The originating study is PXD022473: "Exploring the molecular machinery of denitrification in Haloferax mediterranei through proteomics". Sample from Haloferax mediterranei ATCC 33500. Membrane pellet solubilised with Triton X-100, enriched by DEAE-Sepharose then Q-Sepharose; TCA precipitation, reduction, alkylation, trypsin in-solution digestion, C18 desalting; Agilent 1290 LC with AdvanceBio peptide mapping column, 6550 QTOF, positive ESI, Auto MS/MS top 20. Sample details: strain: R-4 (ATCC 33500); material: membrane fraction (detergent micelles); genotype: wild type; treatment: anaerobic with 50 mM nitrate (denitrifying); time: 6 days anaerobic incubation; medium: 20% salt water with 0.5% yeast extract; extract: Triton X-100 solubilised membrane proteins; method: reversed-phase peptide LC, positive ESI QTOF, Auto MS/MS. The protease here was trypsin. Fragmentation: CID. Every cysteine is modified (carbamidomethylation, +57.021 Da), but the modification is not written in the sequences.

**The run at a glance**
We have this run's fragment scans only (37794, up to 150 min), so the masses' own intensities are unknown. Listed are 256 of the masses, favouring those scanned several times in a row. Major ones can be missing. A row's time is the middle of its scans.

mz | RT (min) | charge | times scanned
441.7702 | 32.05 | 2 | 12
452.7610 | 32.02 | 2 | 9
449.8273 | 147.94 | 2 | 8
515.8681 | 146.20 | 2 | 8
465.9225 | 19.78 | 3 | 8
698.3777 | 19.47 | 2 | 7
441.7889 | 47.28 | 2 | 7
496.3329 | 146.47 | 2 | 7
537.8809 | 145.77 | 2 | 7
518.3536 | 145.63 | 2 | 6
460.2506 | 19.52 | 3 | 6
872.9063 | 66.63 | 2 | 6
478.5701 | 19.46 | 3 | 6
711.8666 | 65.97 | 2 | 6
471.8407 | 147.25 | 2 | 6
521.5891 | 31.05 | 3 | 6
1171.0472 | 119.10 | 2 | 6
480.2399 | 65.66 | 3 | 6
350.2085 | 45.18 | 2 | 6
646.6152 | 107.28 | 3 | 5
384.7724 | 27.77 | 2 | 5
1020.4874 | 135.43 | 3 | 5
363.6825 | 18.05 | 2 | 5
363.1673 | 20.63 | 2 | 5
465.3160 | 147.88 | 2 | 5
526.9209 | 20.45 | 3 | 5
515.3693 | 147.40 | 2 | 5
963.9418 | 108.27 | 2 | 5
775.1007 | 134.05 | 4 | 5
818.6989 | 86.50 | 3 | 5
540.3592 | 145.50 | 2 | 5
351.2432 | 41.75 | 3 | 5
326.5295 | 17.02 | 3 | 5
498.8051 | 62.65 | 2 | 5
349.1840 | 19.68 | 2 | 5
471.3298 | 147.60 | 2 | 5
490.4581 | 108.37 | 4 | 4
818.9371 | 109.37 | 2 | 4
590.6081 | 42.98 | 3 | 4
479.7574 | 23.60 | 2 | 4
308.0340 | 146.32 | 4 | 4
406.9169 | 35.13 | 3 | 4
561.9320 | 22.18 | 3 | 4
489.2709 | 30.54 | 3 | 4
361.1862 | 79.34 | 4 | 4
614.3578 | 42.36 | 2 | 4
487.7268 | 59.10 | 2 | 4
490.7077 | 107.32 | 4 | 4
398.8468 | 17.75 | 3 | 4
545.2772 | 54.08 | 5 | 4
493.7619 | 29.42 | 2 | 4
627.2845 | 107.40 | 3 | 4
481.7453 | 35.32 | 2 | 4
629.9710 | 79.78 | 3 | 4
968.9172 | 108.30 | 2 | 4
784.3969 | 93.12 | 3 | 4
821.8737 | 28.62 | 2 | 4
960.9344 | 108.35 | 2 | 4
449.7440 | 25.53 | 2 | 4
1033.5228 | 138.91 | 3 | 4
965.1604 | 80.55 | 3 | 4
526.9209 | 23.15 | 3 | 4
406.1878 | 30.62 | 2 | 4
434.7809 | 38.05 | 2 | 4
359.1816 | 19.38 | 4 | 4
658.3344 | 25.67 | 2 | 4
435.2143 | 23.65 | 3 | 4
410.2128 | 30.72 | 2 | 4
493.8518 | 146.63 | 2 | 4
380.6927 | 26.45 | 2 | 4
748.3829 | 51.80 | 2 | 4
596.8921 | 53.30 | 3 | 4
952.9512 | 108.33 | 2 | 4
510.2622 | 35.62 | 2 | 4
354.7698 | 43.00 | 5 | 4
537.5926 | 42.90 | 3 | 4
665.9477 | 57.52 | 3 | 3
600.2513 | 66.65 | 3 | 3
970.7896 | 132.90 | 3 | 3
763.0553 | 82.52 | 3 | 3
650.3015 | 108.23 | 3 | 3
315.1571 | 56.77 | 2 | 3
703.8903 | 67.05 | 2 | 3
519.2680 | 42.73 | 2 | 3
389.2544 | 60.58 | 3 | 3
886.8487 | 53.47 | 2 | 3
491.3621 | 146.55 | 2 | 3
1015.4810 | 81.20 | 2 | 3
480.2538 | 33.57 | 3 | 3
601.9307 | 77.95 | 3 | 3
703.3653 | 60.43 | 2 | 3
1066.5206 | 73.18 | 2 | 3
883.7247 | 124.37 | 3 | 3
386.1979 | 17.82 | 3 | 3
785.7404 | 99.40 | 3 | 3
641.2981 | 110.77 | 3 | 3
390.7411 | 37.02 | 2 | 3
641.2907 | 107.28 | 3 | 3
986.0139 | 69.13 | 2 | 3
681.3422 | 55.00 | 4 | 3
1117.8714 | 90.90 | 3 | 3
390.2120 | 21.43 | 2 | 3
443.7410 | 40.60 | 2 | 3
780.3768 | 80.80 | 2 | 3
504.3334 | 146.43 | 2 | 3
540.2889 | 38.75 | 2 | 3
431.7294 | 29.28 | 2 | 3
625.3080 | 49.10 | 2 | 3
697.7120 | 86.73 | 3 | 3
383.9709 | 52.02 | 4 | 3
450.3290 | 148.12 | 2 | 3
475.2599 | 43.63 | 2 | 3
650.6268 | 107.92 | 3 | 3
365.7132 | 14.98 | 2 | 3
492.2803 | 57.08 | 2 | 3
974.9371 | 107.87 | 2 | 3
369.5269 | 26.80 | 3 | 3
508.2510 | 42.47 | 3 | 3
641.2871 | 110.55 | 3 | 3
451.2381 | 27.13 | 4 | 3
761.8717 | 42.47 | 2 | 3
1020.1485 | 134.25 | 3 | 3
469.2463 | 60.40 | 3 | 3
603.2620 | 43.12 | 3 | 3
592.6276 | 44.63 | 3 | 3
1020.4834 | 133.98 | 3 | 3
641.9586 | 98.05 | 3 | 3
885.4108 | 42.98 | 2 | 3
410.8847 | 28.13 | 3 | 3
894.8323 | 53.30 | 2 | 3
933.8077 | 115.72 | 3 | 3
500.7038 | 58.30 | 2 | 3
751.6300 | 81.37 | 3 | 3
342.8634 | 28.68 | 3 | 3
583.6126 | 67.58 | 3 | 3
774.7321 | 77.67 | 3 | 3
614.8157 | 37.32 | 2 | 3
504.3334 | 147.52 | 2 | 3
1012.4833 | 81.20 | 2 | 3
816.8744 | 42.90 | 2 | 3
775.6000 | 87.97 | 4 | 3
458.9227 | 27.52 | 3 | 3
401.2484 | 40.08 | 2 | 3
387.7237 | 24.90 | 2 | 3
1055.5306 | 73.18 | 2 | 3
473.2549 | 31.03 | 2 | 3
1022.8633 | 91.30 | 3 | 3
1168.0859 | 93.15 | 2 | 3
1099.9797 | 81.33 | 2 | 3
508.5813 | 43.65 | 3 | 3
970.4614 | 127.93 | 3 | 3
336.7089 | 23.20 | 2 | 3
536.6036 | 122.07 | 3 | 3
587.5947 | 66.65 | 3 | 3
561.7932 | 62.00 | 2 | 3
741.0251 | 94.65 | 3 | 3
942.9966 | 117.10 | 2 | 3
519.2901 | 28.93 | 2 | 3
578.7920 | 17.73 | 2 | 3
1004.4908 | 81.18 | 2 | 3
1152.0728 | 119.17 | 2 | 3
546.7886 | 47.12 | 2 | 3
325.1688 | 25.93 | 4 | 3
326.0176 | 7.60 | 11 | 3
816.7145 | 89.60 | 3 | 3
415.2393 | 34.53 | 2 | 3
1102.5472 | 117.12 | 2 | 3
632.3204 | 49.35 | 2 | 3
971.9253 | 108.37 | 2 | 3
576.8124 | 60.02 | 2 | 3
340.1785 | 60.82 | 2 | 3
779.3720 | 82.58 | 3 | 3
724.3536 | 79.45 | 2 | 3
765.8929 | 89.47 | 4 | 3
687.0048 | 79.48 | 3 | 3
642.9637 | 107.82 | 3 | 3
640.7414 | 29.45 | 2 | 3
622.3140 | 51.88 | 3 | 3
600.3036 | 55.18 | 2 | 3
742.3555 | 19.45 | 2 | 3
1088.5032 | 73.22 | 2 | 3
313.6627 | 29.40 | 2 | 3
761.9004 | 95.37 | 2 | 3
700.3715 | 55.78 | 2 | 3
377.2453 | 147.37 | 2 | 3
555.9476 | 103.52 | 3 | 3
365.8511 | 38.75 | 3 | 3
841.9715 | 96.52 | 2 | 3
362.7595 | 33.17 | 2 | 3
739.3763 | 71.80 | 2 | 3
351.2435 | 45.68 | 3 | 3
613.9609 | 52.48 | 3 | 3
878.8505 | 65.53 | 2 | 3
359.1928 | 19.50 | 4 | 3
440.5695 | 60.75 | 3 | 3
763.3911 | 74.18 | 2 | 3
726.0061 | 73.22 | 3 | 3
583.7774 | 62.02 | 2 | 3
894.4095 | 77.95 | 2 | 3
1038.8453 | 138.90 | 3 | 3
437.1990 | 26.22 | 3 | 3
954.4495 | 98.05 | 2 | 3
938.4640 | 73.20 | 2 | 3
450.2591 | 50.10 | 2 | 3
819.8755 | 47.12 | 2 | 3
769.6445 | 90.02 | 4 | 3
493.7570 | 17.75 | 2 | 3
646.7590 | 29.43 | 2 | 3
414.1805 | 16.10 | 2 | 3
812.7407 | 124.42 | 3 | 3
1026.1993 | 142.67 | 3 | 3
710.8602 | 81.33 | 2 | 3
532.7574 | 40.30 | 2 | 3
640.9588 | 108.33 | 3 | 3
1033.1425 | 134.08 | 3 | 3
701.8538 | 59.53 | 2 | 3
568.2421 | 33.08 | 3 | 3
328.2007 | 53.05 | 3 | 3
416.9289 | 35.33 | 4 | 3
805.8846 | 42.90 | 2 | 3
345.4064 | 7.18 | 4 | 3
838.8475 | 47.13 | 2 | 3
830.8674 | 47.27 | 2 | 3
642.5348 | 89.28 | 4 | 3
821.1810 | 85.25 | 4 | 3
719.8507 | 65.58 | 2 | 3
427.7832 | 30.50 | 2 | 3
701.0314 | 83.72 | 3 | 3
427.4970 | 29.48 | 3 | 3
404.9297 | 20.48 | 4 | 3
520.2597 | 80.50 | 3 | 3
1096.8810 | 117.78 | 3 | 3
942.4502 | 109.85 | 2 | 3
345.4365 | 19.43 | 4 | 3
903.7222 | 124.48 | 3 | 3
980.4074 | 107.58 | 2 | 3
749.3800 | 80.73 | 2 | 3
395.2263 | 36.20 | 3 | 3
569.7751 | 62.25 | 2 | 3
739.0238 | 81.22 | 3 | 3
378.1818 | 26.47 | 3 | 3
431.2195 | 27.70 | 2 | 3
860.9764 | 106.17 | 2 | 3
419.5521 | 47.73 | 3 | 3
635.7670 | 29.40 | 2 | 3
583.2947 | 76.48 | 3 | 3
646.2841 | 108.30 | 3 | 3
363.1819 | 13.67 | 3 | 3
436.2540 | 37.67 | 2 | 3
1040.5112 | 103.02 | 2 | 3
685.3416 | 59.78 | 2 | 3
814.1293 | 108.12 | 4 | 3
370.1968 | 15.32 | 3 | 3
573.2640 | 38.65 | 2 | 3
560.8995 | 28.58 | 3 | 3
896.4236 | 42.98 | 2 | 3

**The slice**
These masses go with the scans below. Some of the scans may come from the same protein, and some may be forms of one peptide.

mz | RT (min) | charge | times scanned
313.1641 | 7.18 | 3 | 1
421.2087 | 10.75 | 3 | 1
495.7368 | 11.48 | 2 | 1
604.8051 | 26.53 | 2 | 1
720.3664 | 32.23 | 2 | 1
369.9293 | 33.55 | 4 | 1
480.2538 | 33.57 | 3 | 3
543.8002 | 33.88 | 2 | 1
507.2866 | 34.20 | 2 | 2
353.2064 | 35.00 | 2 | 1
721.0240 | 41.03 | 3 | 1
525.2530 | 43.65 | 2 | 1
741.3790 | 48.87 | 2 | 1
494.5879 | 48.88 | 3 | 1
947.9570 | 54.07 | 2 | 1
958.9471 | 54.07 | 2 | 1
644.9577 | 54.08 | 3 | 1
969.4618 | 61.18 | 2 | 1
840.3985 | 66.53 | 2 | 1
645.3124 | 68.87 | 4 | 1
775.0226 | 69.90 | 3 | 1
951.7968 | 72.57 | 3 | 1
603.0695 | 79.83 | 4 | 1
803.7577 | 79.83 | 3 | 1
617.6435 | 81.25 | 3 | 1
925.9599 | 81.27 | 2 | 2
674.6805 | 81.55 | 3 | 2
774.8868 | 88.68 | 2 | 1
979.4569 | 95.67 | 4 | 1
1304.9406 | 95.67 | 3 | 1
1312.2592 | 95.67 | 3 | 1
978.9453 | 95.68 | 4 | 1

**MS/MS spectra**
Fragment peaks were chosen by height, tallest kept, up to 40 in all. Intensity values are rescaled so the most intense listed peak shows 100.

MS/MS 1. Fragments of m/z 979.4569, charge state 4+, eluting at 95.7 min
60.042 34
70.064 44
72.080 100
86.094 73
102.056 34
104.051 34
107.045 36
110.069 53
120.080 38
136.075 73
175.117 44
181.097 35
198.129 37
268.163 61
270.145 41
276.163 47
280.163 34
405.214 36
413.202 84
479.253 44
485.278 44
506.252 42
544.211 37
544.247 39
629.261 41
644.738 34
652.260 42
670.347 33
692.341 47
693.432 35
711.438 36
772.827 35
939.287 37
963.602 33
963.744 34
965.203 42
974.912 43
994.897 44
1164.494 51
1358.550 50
Match: ATLAALGLSDGDQSGEVELEPSVESVAYDDSDWTETR via the M+2 peak
Assignment confidence: probable
Protein: Enoyl-CoA hydratase (maoC, I3R9Z0)
Fragment matches:
72.080,immonium V
413.202,internal EPSV
86.094,immonium L/I
136.075,immonium Y
268.163,b3-H2O
1164.494,y20++
1358.550,y11
692.341,y5
276.163,y2
175.117,y1
70.064,immonium P
506.252,y4
405.214,y3
711.438,b8
693.432,b8-H2O
772.827,y13++
102.056,immonium E

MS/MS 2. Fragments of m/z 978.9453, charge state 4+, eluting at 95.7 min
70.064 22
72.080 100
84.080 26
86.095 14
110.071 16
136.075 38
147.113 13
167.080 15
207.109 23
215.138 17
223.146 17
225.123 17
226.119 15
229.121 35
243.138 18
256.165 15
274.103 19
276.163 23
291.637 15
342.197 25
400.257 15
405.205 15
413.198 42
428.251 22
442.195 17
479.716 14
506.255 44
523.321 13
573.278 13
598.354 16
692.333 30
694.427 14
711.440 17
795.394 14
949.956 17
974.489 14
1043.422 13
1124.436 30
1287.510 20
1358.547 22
Match: ATLAALGLSDGDQSGEVELEPSVESVAYDDSDWTETR
Assignment confidence: probable
Protein: Enoyl-CoA hydratase (maoC, I3R9Z0)
Fragment matches:
72.080,immonium V
506.255,y4
136.075,immonium Y
1124.436,y9
692.333,y5
276.163,y2
70.064,immonium P
428.251,b5
1358.547,y11
1287.510,y10
274.103,internal SGE
215.138,internal TL
711.440,b8
598.354,b7
256.165,internal LAA
405.205,y3
400.257,a5
86.095,immonium L/I
523.321,b6-H2O

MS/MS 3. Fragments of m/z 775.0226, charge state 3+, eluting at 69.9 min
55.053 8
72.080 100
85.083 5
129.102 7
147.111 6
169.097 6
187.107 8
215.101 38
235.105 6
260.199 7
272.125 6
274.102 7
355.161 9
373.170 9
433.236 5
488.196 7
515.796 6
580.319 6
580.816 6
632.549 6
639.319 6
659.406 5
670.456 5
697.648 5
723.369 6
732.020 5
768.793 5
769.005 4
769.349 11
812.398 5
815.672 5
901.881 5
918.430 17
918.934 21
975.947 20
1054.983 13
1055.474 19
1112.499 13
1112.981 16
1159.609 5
Match: VDGTDPDFSDDEKDEILGDLK
Assignment confidence: confident
Protein: Malate dehydrogenase (mdhA, I3R8Y0)
Fragment matches:
72.080,immonium V
215.101,b2
918.934,y16++ iso1
975.947,y17++
918.430,y16++
1054.983,y19++
1112.499,y20++
769.349,precursor-NH3+++
355.161,b4-H2O
373.170,b4
187.107,a2
260.199,y2
488.196,b5
274.102,internal DGT
129.102,y1-H2O
147.111,y1
272.125,b3
580.816,y10++ iso1
580.319,y10++
515.796,y9++
768.793,b14++
812.398,y14++
1159.609,y10
769.005,precursor-H2O+++

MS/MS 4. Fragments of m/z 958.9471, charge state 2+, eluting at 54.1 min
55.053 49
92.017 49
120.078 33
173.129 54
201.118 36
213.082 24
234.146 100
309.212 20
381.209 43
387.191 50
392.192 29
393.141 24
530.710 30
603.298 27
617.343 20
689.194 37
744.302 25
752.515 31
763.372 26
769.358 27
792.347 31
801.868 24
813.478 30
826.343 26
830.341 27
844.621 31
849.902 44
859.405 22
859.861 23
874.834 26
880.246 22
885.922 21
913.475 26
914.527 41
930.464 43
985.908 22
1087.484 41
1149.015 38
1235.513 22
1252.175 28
Match: TVDASENINPGDTVTFSK, carrying a sodium ion in place of a proton (+21.982 Da) at an undetermined site
Assignment confidence: unlikely
Protein: Enoyl-CoA hydratase (maoC, I3R9Z0), if the peptide is right
Fragment matches:
234.146,y2
173.129,a2
387.191,b4
381.209,y3
120.078,immonium F
1235.513,b12

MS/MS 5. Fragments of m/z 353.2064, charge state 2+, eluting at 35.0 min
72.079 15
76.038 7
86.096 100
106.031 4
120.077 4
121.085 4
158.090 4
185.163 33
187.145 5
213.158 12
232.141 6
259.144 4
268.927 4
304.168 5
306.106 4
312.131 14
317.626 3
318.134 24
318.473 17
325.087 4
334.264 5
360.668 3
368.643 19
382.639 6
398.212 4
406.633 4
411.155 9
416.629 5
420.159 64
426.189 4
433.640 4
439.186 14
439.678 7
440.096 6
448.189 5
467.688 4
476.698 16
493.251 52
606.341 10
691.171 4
Match: VIGFGGR
Assignment confidence: probable
Protein: Malate dehydrogenase (mdhA, I3R8Y0)
Fragment matches:
86.096,immonium L/I
493.251,y5
185.163,a2
72.079,immonium V
213.158,b2
606.341,y6
232.141,y2
158.090,y1-NH3

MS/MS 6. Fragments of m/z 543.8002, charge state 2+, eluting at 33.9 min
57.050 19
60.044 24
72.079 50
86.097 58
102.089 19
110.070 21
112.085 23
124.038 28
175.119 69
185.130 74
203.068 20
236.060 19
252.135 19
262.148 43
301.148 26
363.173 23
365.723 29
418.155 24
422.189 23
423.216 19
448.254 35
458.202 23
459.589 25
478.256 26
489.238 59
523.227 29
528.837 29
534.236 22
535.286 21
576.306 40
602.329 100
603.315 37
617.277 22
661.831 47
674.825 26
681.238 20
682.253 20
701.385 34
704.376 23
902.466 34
Match: LANSVLEANR
Assignment confidence: confident
Protein: Enoyl-CoA hydratase (maoC, I3R9Z0)
Fragment matches:
602.329,y5
185.130,b2
175.119,y1
489.238,y4
86.097,immonium L/I
72.079,immonium V
902.466,y8
701.385,y6
301.148,internal NSV
478.256,y9-H2O++
60.044,immonium S
112.085,immonium R-NH3
535.286,precursor-NH3++

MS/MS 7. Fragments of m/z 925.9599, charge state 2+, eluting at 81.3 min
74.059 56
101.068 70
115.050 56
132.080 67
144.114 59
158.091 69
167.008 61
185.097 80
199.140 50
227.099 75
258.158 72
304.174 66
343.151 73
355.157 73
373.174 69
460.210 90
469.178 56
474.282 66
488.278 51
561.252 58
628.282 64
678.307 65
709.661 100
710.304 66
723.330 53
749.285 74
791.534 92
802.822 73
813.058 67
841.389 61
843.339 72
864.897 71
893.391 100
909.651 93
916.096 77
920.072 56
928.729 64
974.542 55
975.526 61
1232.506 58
Match: TPSSSTGMQQLTSAWLR
Assignment confidence: probable
Protein: Enoyl-CoA hydratase (maoC, I3R9Z0)
Fragment matches:
355.157,b4-H2O
373.174,b4
158.091,y1-NH3
474.282,y3
561.252,b6
74.059,a1
974.542,y8

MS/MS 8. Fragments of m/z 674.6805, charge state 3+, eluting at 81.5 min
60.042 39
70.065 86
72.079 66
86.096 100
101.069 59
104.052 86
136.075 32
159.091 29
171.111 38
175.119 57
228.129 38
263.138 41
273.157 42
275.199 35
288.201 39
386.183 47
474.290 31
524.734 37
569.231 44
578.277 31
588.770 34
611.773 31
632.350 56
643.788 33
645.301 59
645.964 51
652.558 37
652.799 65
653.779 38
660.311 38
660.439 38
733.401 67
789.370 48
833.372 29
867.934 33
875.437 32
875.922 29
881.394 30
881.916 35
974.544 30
Match: K[Carbamyl]TPSSSTGMQQLTSAWLR
Assignment confidence: possible
Next best: [Carbamyl]-KTPSSSTGMQQLTSAWLR [possible]
Too few site-determining ions to place the modification firmly.
Protein: Enoyl-CoA hydratase (maoC, I3R9Z0)
Fragment matches for the leading candidate:
86.096,immonium L/I
104.052,immonium M
70.065,immonium P
733.401,y6
645.301,b12++
175.119,y1
632.350,y5
789.370,b8
386.183,b8-H2O++
273.157,b2
288.201,y2
524.734,b10++
588.770,b11++
875.437,y16++
474.290,y3
974.544,y8
159.091,immonium W

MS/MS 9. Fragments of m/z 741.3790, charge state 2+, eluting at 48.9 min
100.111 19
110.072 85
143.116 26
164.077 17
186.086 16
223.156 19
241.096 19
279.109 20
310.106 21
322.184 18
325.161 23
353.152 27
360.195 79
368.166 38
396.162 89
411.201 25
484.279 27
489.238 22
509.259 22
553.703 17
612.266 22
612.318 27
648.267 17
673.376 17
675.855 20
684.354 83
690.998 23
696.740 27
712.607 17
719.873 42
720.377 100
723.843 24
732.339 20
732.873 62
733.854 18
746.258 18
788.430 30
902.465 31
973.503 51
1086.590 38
Match: [Carbamyl]-ASGHLANSVLEANR
Assignment confidence: probable
Protein: Enoyl-CoA hydratase (maoC, I3R9Z0)
Fragment matches:
396.162,b4
110.072,immonium H
684.354,y13++
360.195,y3
732.873,precursor-NH3++
973.503,y9
368.166,a4
1086.590,y10
902.465,y8
788.430,y7
612.318,y11++
489.238,y4
241.096,b3-H2O
322.184,internal HLA
186.086,internal AN

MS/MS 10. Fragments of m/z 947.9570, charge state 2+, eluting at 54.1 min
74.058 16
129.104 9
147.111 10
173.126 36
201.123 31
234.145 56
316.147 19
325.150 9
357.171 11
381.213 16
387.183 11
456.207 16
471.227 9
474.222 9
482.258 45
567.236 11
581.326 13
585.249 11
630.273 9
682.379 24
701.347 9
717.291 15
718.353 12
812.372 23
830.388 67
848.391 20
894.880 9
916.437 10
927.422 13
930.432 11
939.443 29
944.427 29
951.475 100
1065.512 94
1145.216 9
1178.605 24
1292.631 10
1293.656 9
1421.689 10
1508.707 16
Match: TVDASENINPGDTVTFSK
Assignment confidence: confident
Protein: Enoyl-CoA hydratase (maoC, I3R9Z0)
Fragment matches:
951.475,y9
1065.512,y10
830.388,b8
234.145,y2
482.258,y4
173.126,a2
201.123,b2
944.427,b9
939.443,precursor-NH3++
682.379,y6
1178.605,y11
812.372,b8-H2O
316.147,b3
381.213,y3
74.058,immonium T
456.207,b5-H2O
1508.707,y14
927.422,b9-NH3
581.326,y5
387.183,b4
585.249,b6-H2O
147.111,y1
916.437,a9
1292.631,y12
1421.689,y13
474.222,b5

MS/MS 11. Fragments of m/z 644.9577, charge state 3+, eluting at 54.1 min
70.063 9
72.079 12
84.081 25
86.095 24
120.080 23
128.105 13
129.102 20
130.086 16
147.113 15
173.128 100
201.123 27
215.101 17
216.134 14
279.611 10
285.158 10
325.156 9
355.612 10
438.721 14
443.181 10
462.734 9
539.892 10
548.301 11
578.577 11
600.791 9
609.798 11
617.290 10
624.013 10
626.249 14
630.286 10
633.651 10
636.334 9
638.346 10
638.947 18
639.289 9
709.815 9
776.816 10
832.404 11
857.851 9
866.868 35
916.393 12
Match: TVDASENINPGDTVTFSK plus a calcium ion in place of two protons (+37.947 Da), site not determined
Assignment confidence: unlikely
Protein: Enoyl-CoA hydratase (maoC, I3R9Z0), if the peptide is right
Fragment matches:
173.128,a2
866.868,y16++
201.123,b2
84.081,immonium K-NH3
86.095,immonium L/I
120.080,immonium F
129.102,y1-H2O
638.947,precursor-H2O+++
215.101,internal VD
130.086,y1-NH3
147.113,y1
216.134,y2-H2O
916.393,y17++
72.079,immonium V
639.289,precursor-NH3+++
857.851,y16-H2O++
70.063,immonium P

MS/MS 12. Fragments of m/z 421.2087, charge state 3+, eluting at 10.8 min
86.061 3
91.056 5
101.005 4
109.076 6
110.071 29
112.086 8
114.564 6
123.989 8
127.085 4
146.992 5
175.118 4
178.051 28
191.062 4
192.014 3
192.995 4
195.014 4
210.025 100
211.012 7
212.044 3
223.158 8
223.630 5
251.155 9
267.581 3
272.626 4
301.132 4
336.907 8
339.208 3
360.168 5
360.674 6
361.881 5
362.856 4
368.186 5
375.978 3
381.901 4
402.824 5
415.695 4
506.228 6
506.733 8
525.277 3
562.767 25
Match: HLYETGDRDR
Assignment confidence: probable
Protein: Malate dehydrogenase (mdhA, I3R8Y0)
Fragment matches:
110.071,immonium H
562.767,y9++
251.155,b2
223.158,a2
112.086,immonium R-NH3
506.228,y8++
223.630,y3++
360.168,y6++
415.695,y7-H2O++
175.118,y1
272.626,y4-NH3++

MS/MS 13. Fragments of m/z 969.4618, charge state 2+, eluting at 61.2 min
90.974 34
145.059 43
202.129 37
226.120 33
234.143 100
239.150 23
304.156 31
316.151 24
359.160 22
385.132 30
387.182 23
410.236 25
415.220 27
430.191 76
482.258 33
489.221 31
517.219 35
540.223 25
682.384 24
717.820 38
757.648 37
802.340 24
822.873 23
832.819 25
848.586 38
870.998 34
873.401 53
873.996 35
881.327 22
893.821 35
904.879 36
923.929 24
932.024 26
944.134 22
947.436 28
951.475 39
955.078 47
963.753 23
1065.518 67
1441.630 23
Relative to scan 10, the neutral mass is about 43.01 Da heavier. The peaks in common include that scan's y2, y4, y6, y9 and y10. Shifted by that mass: that scan's b3 to 359.160, b4 to 430.191, b5 to 517.219, b8 to 873.401.
Match: [Carbamyl]-TVDASENINPGDTVTFSK
Assignment confidence: probable
Protein: Enoyl-CoA hydratase (maoC, I3R9Z0)
Fragment matches:
234.143,y2
430.191,b4
1065.518,y10
873.401,b8
145.059,b1
951.475,y9
517.219,b5
226.120,b2-H2O
482.258,y4
682.384,y6
316.151,internal DTV
359.160,b3

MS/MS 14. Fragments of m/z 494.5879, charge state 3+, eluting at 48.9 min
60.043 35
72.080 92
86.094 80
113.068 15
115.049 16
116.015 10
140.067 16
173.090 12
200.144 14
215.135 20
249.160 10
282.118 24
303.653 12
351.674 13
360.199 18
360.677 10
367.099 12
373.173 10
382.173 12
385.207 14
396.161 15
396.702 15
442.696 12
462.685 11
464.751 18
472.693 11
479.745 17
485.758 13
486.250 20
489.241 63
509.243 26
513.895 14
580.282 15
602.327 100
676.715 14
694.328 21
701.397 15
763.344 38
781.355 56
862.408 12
The same neutral mass as scan 9, at another charge and at about the same time. Shared peaks include scan 9's b4, y3 and y4.
Match: [Carbamyl]-ASGHLANSVLEANR
Assignment confidence: likely
Protein: Enoyl-CoA hydratase (maoC, I3R9Z0), if the peptide is right
Fragment matches:
602.327,y5
72.080,immonium V
86.094,immonium L/I
489.241,y4
781.355,b8
763.344,b8-H2O
60.043,immonium S
509.243,b5
282.118,internal SGH
694.328,b7
360.199,y3
115.049,b1
580.282,b6
701.397,y6
396.161,b4
862.408,b9-H2O
382.173,b8-H2O++

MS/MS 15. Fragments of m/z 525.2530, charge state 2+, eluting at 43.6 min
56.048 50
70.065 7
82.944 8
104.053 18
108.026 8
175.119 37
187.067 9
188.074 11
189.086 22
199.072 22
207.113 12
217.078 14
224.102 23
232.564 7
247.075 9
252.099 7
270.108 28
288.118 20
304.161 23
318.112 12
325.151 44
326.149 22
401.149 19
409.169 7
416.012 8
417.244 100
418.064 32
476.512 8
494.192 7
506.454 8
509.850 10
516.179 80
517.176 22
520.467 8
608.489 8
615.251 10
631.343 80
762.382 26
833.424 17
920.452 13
Match: ESAMDVIER
Assignment confidence: confident
Protein: Malate dehydrogenase (mdhA, I3R8Y0)
Fragment matches:
417.244,y3
516.179,b5-H2O
631.343,y5
175.119,y1
270.108,b3-H2O
762.382,y6
304.161,y2
189.086,a2
199.072,b2-H2O
288.118,b3
401.149,b4-H2O
104.053,immonium M
833.424,y7
217.078,b2
920.452,y8
318.112,internal AMD
615.251,b6-H2O
247.075,internal MD

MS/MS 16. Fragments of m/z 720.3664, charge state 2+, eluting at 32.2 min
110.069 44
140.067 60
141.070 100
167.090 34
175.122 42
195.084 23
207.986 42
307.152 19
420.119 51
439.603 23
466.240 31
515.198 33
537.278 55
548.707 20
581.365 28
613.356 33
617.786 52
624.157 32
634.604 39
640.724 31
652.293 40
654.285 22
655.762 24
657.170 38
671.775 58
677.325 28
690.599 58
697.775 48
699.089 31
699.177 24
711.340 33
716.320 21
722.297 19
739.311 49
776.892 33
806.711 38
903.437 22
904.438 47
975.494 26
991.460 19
Match: none found

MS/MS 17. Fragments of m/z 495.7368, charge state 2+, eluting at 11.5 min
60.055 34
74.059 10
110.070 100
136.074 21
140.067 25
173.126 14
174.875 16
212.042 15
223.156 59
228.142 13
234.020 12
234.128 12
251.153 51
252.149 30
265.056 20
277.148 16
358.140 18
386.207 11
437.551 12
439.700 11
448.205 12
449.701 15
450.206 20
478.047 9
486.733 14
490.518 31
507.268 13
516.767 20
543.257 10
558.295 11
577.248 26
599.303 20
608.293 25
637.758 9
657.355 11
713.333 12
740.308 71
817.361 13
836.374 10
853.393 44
Match: HLYETGDR
Assignment confidence: confident
Protein: Malate dehydrogenase (mdhA, I3R8Y0)
Fragment matches:
110.070,immonium H
740.308,y6
223.156,a2
251.153,b2
853.393,y7
577.248,y5
136.074,immonium Y
486.733,precursor-H2O++
448.205,y4
386.207,a3
74.059,immonium T
543.257,b4
836.374,y7-NH3

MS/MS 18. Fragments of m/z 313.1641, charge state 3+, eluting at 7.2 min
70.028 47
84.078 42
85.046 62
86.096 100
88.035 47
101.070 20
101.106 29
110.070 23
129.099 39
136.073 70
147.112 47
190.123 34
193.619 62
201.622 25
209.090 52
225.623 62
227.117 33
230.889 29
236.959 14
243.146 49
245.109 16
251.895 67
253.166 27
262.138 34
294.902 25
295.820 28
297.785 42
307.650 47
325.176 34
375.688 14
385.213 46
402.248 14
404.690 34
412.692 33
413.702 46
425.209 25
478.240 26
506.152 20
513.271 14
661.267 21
Match: LRDQYDK
Assignment confidence: confident
Protein: Malate dehydrogenase (mdhA, I3R8Y0)
Fragment matches:
86.096,immonium L/I
136.073,immonium Y
147.112,y1
385.213,b3
84.078,immonium K-NH3
129.099,y1-H2O
262.138,y2
412.692,y6++
101.106,immonium K
253.166,b2-NH3
425.209,y3
101.070,immonium Q
245.109,y2-NH3
513.271,b4

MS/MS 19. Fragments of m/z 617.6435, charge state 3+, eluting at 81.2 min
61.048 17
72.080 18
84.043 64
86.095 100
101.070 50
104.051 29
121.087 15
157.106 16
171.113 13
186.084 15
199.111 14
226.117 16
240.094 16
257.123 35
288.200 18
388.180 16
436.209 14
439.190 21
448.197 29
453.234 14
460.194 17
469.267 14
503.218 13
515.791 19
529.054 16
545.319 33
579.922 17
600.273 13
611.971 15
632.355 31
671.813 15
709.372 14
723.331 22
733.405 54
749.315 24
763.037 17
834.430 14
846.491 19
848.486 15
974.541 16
Match: TPSSSTGMQQLTSAWLR
Assignment confidence: confident
Protein: Enoyl-CoA hydratase (maoC, I3R9Z0)
Fragment matches:
86.095,immonium L/I
733.405,y6
101.070,immonium Q
257.123,internal QQ
545.319,y4
632.355,y5
104.051,immonium M
749.315,b8
846.491,y7
288.200,y2
974.541,y8
611.971,precursor-NH3+++
199.111,b2
171.113,a2
600.273,b7-H2O

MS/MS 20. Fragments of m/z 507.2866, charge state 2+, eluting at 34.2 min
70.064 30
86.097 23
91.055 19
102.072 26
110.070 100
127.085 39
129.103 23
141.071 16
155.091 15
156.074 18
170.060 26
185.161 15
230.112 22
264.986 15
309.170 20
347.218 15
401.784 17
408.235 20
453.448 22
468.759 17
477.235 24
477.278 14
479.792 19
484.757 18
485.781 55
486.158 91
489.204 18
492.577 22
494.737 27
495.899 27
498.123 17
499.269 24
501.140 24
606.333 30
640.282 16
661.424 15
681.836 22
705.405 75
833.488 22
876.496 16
Match: HK[Carbamyl]VIGFGGR
Assignment confidence: unlikely
Next best: [Carbamyl]-HKVIGFGGR [unlikely]
Too few site-determining ions to place the modification firmly.
Protein: Malate dehydrogenase (mdhA, I3R8Y0), if the peptide is right
Fragment matches for the leading candidate:
110.070,immonium H
705.405,y7
606.333,y6
86.097,immonium L/I
408.235,b3
309.170,b2
876.496,y8

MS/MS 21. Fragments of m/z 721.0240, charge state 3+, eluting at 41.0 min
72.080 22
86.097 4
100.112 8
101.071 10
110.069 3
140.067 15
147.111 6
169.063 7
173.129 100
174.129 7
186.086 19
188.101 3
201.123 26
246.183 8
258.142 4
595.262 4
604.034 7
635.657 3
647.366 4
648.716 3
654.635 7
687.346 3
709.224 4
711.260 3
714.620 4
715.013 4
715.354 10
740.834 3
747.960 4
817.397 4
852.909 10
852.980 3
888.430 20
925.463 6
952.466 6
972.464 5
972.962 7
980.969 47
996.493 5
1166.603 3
Match: TVGQAADTNHGIAYDSNTVVK
Assignment confidence: confident
Protein: Malate dehydrogenase (mdhA, I3R8Y0)
Fragment matches:
173.129,y3++
980.969,y19++
201.123,b2
72.080,immonium V
888.430,y17++
186.086,internal GQ
852.909,y16++
101.071,immonium Q
715.354,precursor-NH3+++
246.183,y2
972.962,y19-NH3++ iso1
925.463,y8
147.111,y1
952.466,y18++
996.493,y9
972.464,y19-NH3++
258.142,b3
647.366,y6
715.013,precursor-H2O+++
86.097,immonium L/I
817.397,y15++
110.069,immonium H
1166.603,y11

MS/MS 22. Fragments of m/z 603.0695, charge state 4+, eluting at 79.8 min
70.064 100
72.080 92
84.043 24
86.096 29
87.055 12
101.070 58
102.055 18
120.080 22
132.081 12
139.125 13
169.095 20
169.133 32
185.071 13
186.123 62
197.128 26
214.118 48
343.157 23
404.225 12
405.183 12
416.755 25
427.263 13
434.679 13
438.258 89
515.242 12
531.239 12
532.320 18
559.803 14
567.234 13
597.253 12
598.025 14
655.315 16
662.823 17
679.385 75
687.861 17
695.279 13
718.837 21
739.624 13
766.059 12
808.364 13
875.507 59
Match: NVEATILGEHGDAQVPVFSK[Carbamyl]VR
Assignment confidence: possible
Protein: Malate dehydrogenase (mdhA, I3R8Y0), if the peptide is right
Fragment matches:
70.064,immonium P
72.080,immonium V
438.258,y7++
679.385,y5
186.123,a2
875.507,y7
101.070,immonium Q
214.118,b2
169.133,internal VP-CO
86.096,immonium L/I
197.128,internal VP
84.043,immonium E-H2O
343.157,b3
120.080,immonium F
102.055,immonium E
532.320,y4
515.242,b5
87.055,a1

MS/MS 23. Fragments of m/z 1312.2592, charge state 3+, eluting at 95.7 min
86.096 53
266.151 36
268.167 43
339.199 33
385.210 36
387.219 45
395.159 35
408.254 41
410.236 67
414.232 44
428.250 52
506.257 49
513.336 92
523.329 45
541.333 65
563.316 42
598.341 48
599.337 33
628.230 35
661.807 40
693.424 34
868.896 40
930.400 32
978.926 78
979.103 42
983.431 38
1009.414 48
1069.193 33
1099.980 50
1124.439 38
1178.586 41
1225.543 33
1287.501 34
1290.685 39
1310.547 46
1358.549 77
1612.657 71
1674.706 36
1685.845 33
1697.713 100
Match: ATLAALGLSDGDQSGEVELEPSVESVAYDDSDWTETR plus a sodium ion in place of a proton (+21.982 Da), site not determined
Assignment confidence: possible
Protein: Enoyl-CoA hydratase (maoC, I3R9Z0), if the peptide is right
Fragment matches:
1697.713,y31++
513.336,a6
978.926,y17++
1358.549,y11
1612.657,y29++
410.236,b5-H2O
541.333,b6
86.096,immonium L/I
428.250,b5
1099.980,y19++
506.257,y4
1009.414,y8
523.329,b6-H2O
268.167,b3-H2O
1124.439,y9
1287.501,y10
693.424,b8-H2O
339.199,b4-H2O
930.400,y16++

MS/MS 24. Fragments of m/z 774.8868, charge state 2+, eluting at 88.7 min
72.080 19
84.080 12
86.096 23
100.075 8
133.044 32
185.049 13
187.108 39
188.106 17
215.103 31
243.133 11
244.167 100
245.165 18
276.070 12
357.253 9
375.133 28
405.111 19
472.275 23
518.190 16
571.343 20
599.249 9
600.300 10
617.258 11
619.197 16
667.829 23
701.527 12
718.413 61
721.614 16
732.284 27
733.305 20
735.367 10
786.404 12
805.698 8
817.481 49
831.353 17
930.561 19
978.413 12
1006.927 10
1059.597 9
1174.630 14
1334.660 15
Match: DVCDELVFVDIPK
Assignment confidence: confident
Protein: Malate dehydrogenase (mdhA, I3R8Y0)
Fragment matches:
244.167,y2
718.413,y6
817.481,y7
187.108,a2
133.044,immonium C(cam)
215.103,b2
375.133,b3
732.284,b6
86.096,immonium L/I
667.829,y11++
472.275,y4
571.343,y5
72.080,immonium V
930.561,y8
831.353,b7
518.190,internal CDEL
619.197,b5
1334.660,y11
1174.630,y10
978.413,b8
84.080,immonium K-NH3
243.133,internal EL
357.253,y3
1059.597,y9

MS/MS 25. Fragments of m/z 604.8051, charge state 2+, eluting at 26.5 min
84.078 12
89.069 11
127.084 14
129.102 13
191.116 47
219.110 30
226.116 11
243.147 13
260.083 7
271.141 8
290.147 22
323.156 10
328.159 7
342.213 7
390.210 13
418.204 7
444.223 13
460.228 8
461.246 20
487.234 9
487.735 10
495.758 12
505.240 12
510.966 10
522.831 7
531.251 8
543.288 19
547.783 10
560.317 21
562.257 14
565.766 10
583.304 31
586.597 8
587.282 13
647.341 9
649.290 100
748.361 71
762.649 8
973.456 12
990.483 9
Match: AFAK[Carbamyl]VSGDTNR
Assignment confidence: probable
Protein: Enoyl-CoA hydratase (maoC, I3R9Z0)
Fragment matches:
649.290,y6
748.361,y7
191.116,a2
219.110,b2
290.147,b3
560.317,b5
461.246,b4
543.288,b5-NH3
562.257,y5
444.223,b4-NH3
390.210,y3
505.240,y4
973.456,y9-NH3
495.758,y9++
647.341,b6
487.234,y4-H2O
990.483,y9
460.228,y8++
342.213,internal AK[Carbamyl]V

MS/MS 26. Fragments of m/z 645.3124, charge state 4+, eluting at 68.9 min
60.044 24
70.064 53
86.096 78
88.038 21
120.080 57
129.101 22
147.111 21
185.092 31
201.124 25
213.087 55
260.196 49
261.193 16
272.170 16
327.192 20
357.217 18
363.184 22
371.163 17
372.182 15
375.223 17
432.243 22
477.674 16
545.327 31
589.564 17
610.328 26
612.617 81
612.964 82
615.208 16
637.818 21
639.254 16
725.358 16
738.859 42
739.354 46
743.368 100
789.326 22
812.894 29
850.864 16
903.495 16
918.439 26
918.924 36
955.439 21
Compared with scan 3, the neutral mass is about 255.17 Da heavier. The peaks in common include scan 3's y1, y2 and y16++. Moved by the same mass: that scan's b5 to 743.368 (b7 here).
Match: VRVDGTDPDFSDDEKDEILGDLK
Assignment confidence: probable
Protein: Malate dehydrogenase (mdhA, I3R8Y0)
Fragment matches:
743.368,b7
612.617,y16+++
86.096,immonium L/I
120.080,b2-NH3++
213.087,internal DP
70.064,immonium P
260.196,y2
738.859,y13++
545.327,y5
185.092,internal DP-CO
918.439,y16++
610.328,b6-H2O
60.044,immonium S
363.184,b7-H2O++
129.101,y1-H2O
432.243,y4
147.111,y1
955.439,b9
88.038,immonium D
637.818,y11++
357.217,y3-H2O
375.223,y3
725.358,b7-H2O
372.182,b7++

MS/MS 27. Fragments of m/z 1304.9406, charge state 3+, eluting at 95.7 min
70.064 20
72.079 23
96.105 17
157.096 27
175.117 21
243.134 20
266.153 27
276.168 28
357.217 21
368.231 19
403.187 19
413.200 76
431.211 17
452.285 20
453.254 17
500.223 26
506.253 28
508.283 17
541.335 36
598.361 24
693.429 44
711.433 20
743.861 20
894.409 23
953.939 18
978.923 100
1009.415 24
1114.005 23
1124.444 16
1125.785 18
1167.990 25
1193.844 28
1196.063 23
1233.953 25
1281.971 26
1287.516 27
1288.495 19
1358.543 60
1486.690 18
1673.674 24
Same neutral mass as scan 2, in a different charge state and at about the same time. Shared peaks include that scan's b7, b8, y2, y4, y9, y10 and y11.
Match: ATLAALGLSDGDQSGEVELEPSVESVAYDDSDWTETR
Assignment confidence: probable
Protein: Enoyl-CoA hydratase (maoC, I3R9Z0)
Fragment matches:
978.923,y17++
413.200,internal EPSV
1358.543,y11
693.429,b8-H2O
541.335,b6
506.253,y4
276.168,y2
1287.516,y10
1009.415,y8
1673.674,y14
598.361,b7
894.409,y7
72.079,immonium V
357.217,b4
175.117,y1
70.064,immonium P
243.134,internal EL
711.433,b8
1486.690,b16
1124.444,y9

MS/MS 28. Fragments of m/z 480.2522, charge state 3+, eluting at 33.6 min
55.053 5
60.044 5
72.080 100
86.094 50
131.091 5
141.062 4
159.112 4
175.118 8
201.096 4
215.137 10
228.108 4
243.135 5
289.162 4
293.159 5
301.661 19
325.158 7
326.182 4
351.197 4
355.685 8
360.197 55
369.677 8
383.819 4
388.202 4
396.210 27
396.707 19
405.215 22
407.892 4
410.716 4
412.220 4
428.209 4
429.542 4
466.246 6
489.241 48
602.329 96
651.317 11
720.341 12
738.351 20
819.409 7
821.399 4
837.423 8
Compared with scan 6, the neutral mass is about 352.15 Da heavier. Shared peaks include that scan's y1, y4 and y5.
Match: ASGHLANSVLEANR
Assignment confidence: confident
Protein: Enoyl-CoA hydratase (maoC, I3R9Z0)
Fragment matches:
72.080,immonium V
602.329,y5
360.197,y3
86.094,immonium L/I
489.241,y4
738.351,b8
301.661,y5++
720.341,b8-H2O
651.317,b7
215.137,internal LE-CO
175.118,y1
837.423,b9
369.677,b8++
819.409,b9-H2O
466.246,b5
243.135,internal LE
293.159,y5-NH3++
60.044,immonium S
289.162,y2
351.197,y6++

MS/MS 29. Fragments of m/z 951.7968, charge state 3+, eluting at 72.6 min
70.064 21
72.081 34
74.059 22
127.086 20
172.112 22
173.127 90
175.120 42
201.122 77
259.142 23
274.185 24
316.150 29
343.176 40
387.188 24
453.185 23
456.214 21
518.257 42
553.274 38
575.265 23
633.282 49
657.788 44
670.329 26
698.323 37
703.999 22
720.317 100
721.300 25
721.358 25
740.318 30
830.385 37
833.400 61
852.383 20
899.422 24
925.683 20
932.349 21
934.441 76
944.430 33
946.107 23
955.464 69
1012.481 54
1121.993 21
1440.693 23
Against scan 10, the neutral mass is about 958.47 Da heavier. Recurring here: scan 10's b2, b3, b4, b8 and b9.
Match: TVDASENINPGDTVTFSK[Carbamyl]TISDEDVR
Assignment confidence: probable
Protein: Enoyl-CoA hydratase (maoC, I3R9Z0)
Fragment matches:
720.317,y6
173.127,a2
201.122,b2
934.441,y8
955.464,y17++
833.400,y7
1012.481,y18++
633.282,y5
518.257,y4
175.120,y1
553.274,y9++
830.385,b8
72.081,immonium V
944.430,b9
316.150,b3
670.329,y11++
274.185,y2
387.188,b4
1440.693,y12
259.142,internal SK[Carbamyl]
946.107,precursor-NH3+++
74.059,a1
70.064,immonium P
456.214,b5-H2O

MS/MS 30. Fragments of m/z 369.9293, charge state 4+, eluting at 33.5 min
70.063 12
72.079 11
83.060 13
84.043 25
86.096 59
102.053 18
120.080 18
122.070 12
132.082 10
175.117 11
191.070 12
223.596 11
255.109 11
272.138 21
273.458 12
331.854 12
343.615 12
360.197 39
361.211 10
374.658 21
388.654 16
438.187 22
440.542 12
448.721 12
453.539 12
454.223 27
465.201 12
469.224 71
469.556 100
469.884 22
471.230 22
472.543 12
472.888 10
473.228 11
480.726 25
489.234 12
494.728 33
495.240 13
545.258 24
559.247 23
Match: unassigned

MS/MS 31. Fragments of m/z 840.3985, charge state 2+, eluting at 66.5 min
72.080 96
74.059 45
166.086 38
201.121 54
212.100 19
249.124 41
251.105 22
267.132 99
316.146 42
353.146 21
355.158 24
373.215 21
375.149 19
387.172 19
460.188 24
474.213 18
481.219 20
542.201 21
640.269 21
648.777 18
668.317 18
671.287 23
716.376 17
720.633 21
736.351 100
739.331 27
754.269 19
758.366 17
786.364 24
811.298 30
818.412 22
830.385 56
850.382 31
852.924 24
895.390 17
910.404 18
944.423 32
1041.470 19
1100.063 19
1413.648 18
Against scan 10, the neutral mass is about 215.12 Da lighter. Recurring here: scan 10's b2, b3, b5, b8 and b9. Moved by the same mass: scan 10's y9 to 736.351 (y7 here), y10 to 850.382 (y8 here).
Match: TVDASENINPGDTVTF
Assignment confidence: confident
Protein: Enoyl-CoA hydratase (maoC, I3R9Z0)
Fragment matches:
736.351,y7
267.132,y2
72.080,immonium V
830.385,b8
201.121,b2
74.059,a1
316.146,b3
249.124,y2-H2O
166.086,y1
944.423,b9
850.382,y8
212.100,internal NP
1041.470,b10
1413.648,b14
474.213,b5

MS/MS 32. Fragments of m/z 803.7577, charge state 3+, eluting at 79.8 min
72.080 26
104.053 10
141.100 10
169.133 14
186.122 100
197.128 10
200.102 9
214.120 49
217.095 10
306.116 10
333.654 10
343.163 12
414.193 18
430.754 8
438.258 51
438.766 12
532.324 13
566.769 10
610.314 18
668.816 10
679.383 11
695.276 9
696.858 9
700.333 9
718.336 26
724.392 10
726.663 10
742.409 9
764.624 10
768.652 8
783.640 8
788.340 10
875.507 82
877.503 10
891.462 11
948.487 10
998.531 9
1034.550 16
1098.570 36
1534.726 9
Match: NVEATILGEHGDAQVPVFSK[Carbamyl]VR
Assignment confidence: possible
Protein: Malate dehydrogenase (mdhA, I3R8Y0), if the peptide is right
Fragment matches:
186.122,a2
875.507,y7
438.258,y7++
214.120,b2
1098.570,y20++
72.080,immonium V
718.336,b14++
414.193,b4
610.314,b6-H2O
169.133,internal VP-CO
532.324,y4
343.163,b3
891.462,y16++
679.383,y5
724.392,b7-NH3
197.128,internal VP
1534.726,b15
998.531,y18++
200.102,internal AQ

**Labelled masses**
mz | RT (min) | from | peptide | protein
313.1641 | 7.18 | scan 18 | LRDQYDK | mdhA
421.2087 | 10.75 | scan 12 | HLYETGDRDR | mdhA
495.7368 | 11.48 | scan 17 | HLYETGDR | mdhA
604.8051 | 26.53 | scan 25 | AFAK[Carbamyl]VSGDTNR | maoC
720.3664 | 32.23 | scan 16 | unknown | -
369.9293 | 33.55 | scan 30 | unknown | -
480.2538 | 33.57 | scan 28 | ASGHLANSVLEANR | maoC
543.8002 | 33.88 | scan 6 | LANSVLEANR | maoC
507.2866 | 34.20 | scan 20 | HK[Carbamyl]VIGFGGR (only a guess) | mdhA, if the peptide is right
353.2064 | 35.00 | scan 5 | VIGFGGR | mdhA
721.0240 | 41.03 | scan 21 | TVGQAADTNHGIAYDSNTVVK | mdhA
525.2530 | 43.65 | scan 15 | ESAMDVIER | mdhA
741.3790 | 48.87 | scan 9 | [Carbamyl]-ASGHLANSVLEANR | maoC
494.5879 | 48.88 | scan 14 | [Carbamyl]-ASGHLANSVLEANR (uncertain) | maoC, if the peptide is right
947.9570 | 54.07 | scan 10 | TVDASENINPGDTVTFSK | maoC
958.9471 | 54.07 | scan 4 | TVDASENINPGDTVTFSK + a sodium ion in place of a proton (+21.982 Da) (site open) (only a guess) | maoC, if the peptide is right
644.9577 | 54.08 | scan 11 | TVDASENINPGDTVTFSK + a calcium ion in place of two protons (+37.947 Da) (site open) (only a guess) | maoC, if the peptide is right
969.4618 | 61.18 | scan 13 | [Carbamyl]-TVDASENINPGDTVTFSK | maoC
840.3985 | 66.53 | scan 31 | TVDASENINPGDTVTF | maoC
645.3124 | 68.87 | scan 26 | VRVDGTDPDFSDDEKDEILGDLK | mdhA
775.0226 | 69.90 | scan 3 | VDGTDPDFSDDEKDEILGDLK | mdhA
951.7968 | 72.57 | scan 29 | TVDASENINPGDTVTFSK[Carbamyl]TISDEDVR | maoC
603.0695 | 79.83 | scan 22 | NVEATILGEHGDAQVPVFSK[Carbamyl]VR (only a guess) | mdhA, if the peptide is right
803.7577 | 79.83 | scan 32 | NVEATILGEHGDAQVPVFSK[Carbamyl]VR (only a guess) | mdhA, if the peptide is right
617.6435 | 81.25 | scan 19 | TPSSSTGMQQLTSAWLR | maoC
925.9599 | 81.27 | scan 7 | TPSSSTGMQQLTSAWLR | maoC
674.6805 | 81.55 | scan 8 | K[Carbamyl]TPSSSTGMQQLTSAWLR (site uncertain) | maoC
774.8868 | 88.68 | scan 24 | DVCDELVFVDIPK | mdhA
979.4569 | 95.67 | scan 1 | ATLAALGLSDGDQSGEVELEPSVESVAYDDSDWTETR via the M+2 peak | maoC
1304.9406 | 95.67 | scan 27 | ATLAALGLSDGDQSGEVELEPSVESVAYDDSDWTETR | maoC
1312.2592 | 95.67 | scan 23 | ATLAALGLSDGDQSGEVELEPSVESVAYDDSDWTETR with a sodium ion in place of a proton (+21.982 Da) (unlocalised) (only a guess) | maoC, if the peptide is right
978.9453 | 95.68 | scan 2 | ATLAALGLSDGDQSGEVELEPSVESVAYDDSDWTETR | maoC

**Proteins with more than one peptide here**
- Scans 1, 2, 6, 7, 8, 9, 10, 13, 19, 25, 27, 28, 29 and 31: 9 peptides of Enoyl-CoA hydratase (maoC, I3R9Z0). These scans cover residues 11-116 of its 219 residues. Scans 4, 11, 14 and 23 may belong here too.
- Scans 3, 5, 12, 15, 17, 18, 21, 24 and 26: 9 peptides of Malate dehydrogenase (mdhA, I3R8Y0). These scans cover residues 25-37, 42-62, 129-138, 141-147, 187-218 and 296-302 of its 304 residues. Scans 20, 22 and 32 may belong here too.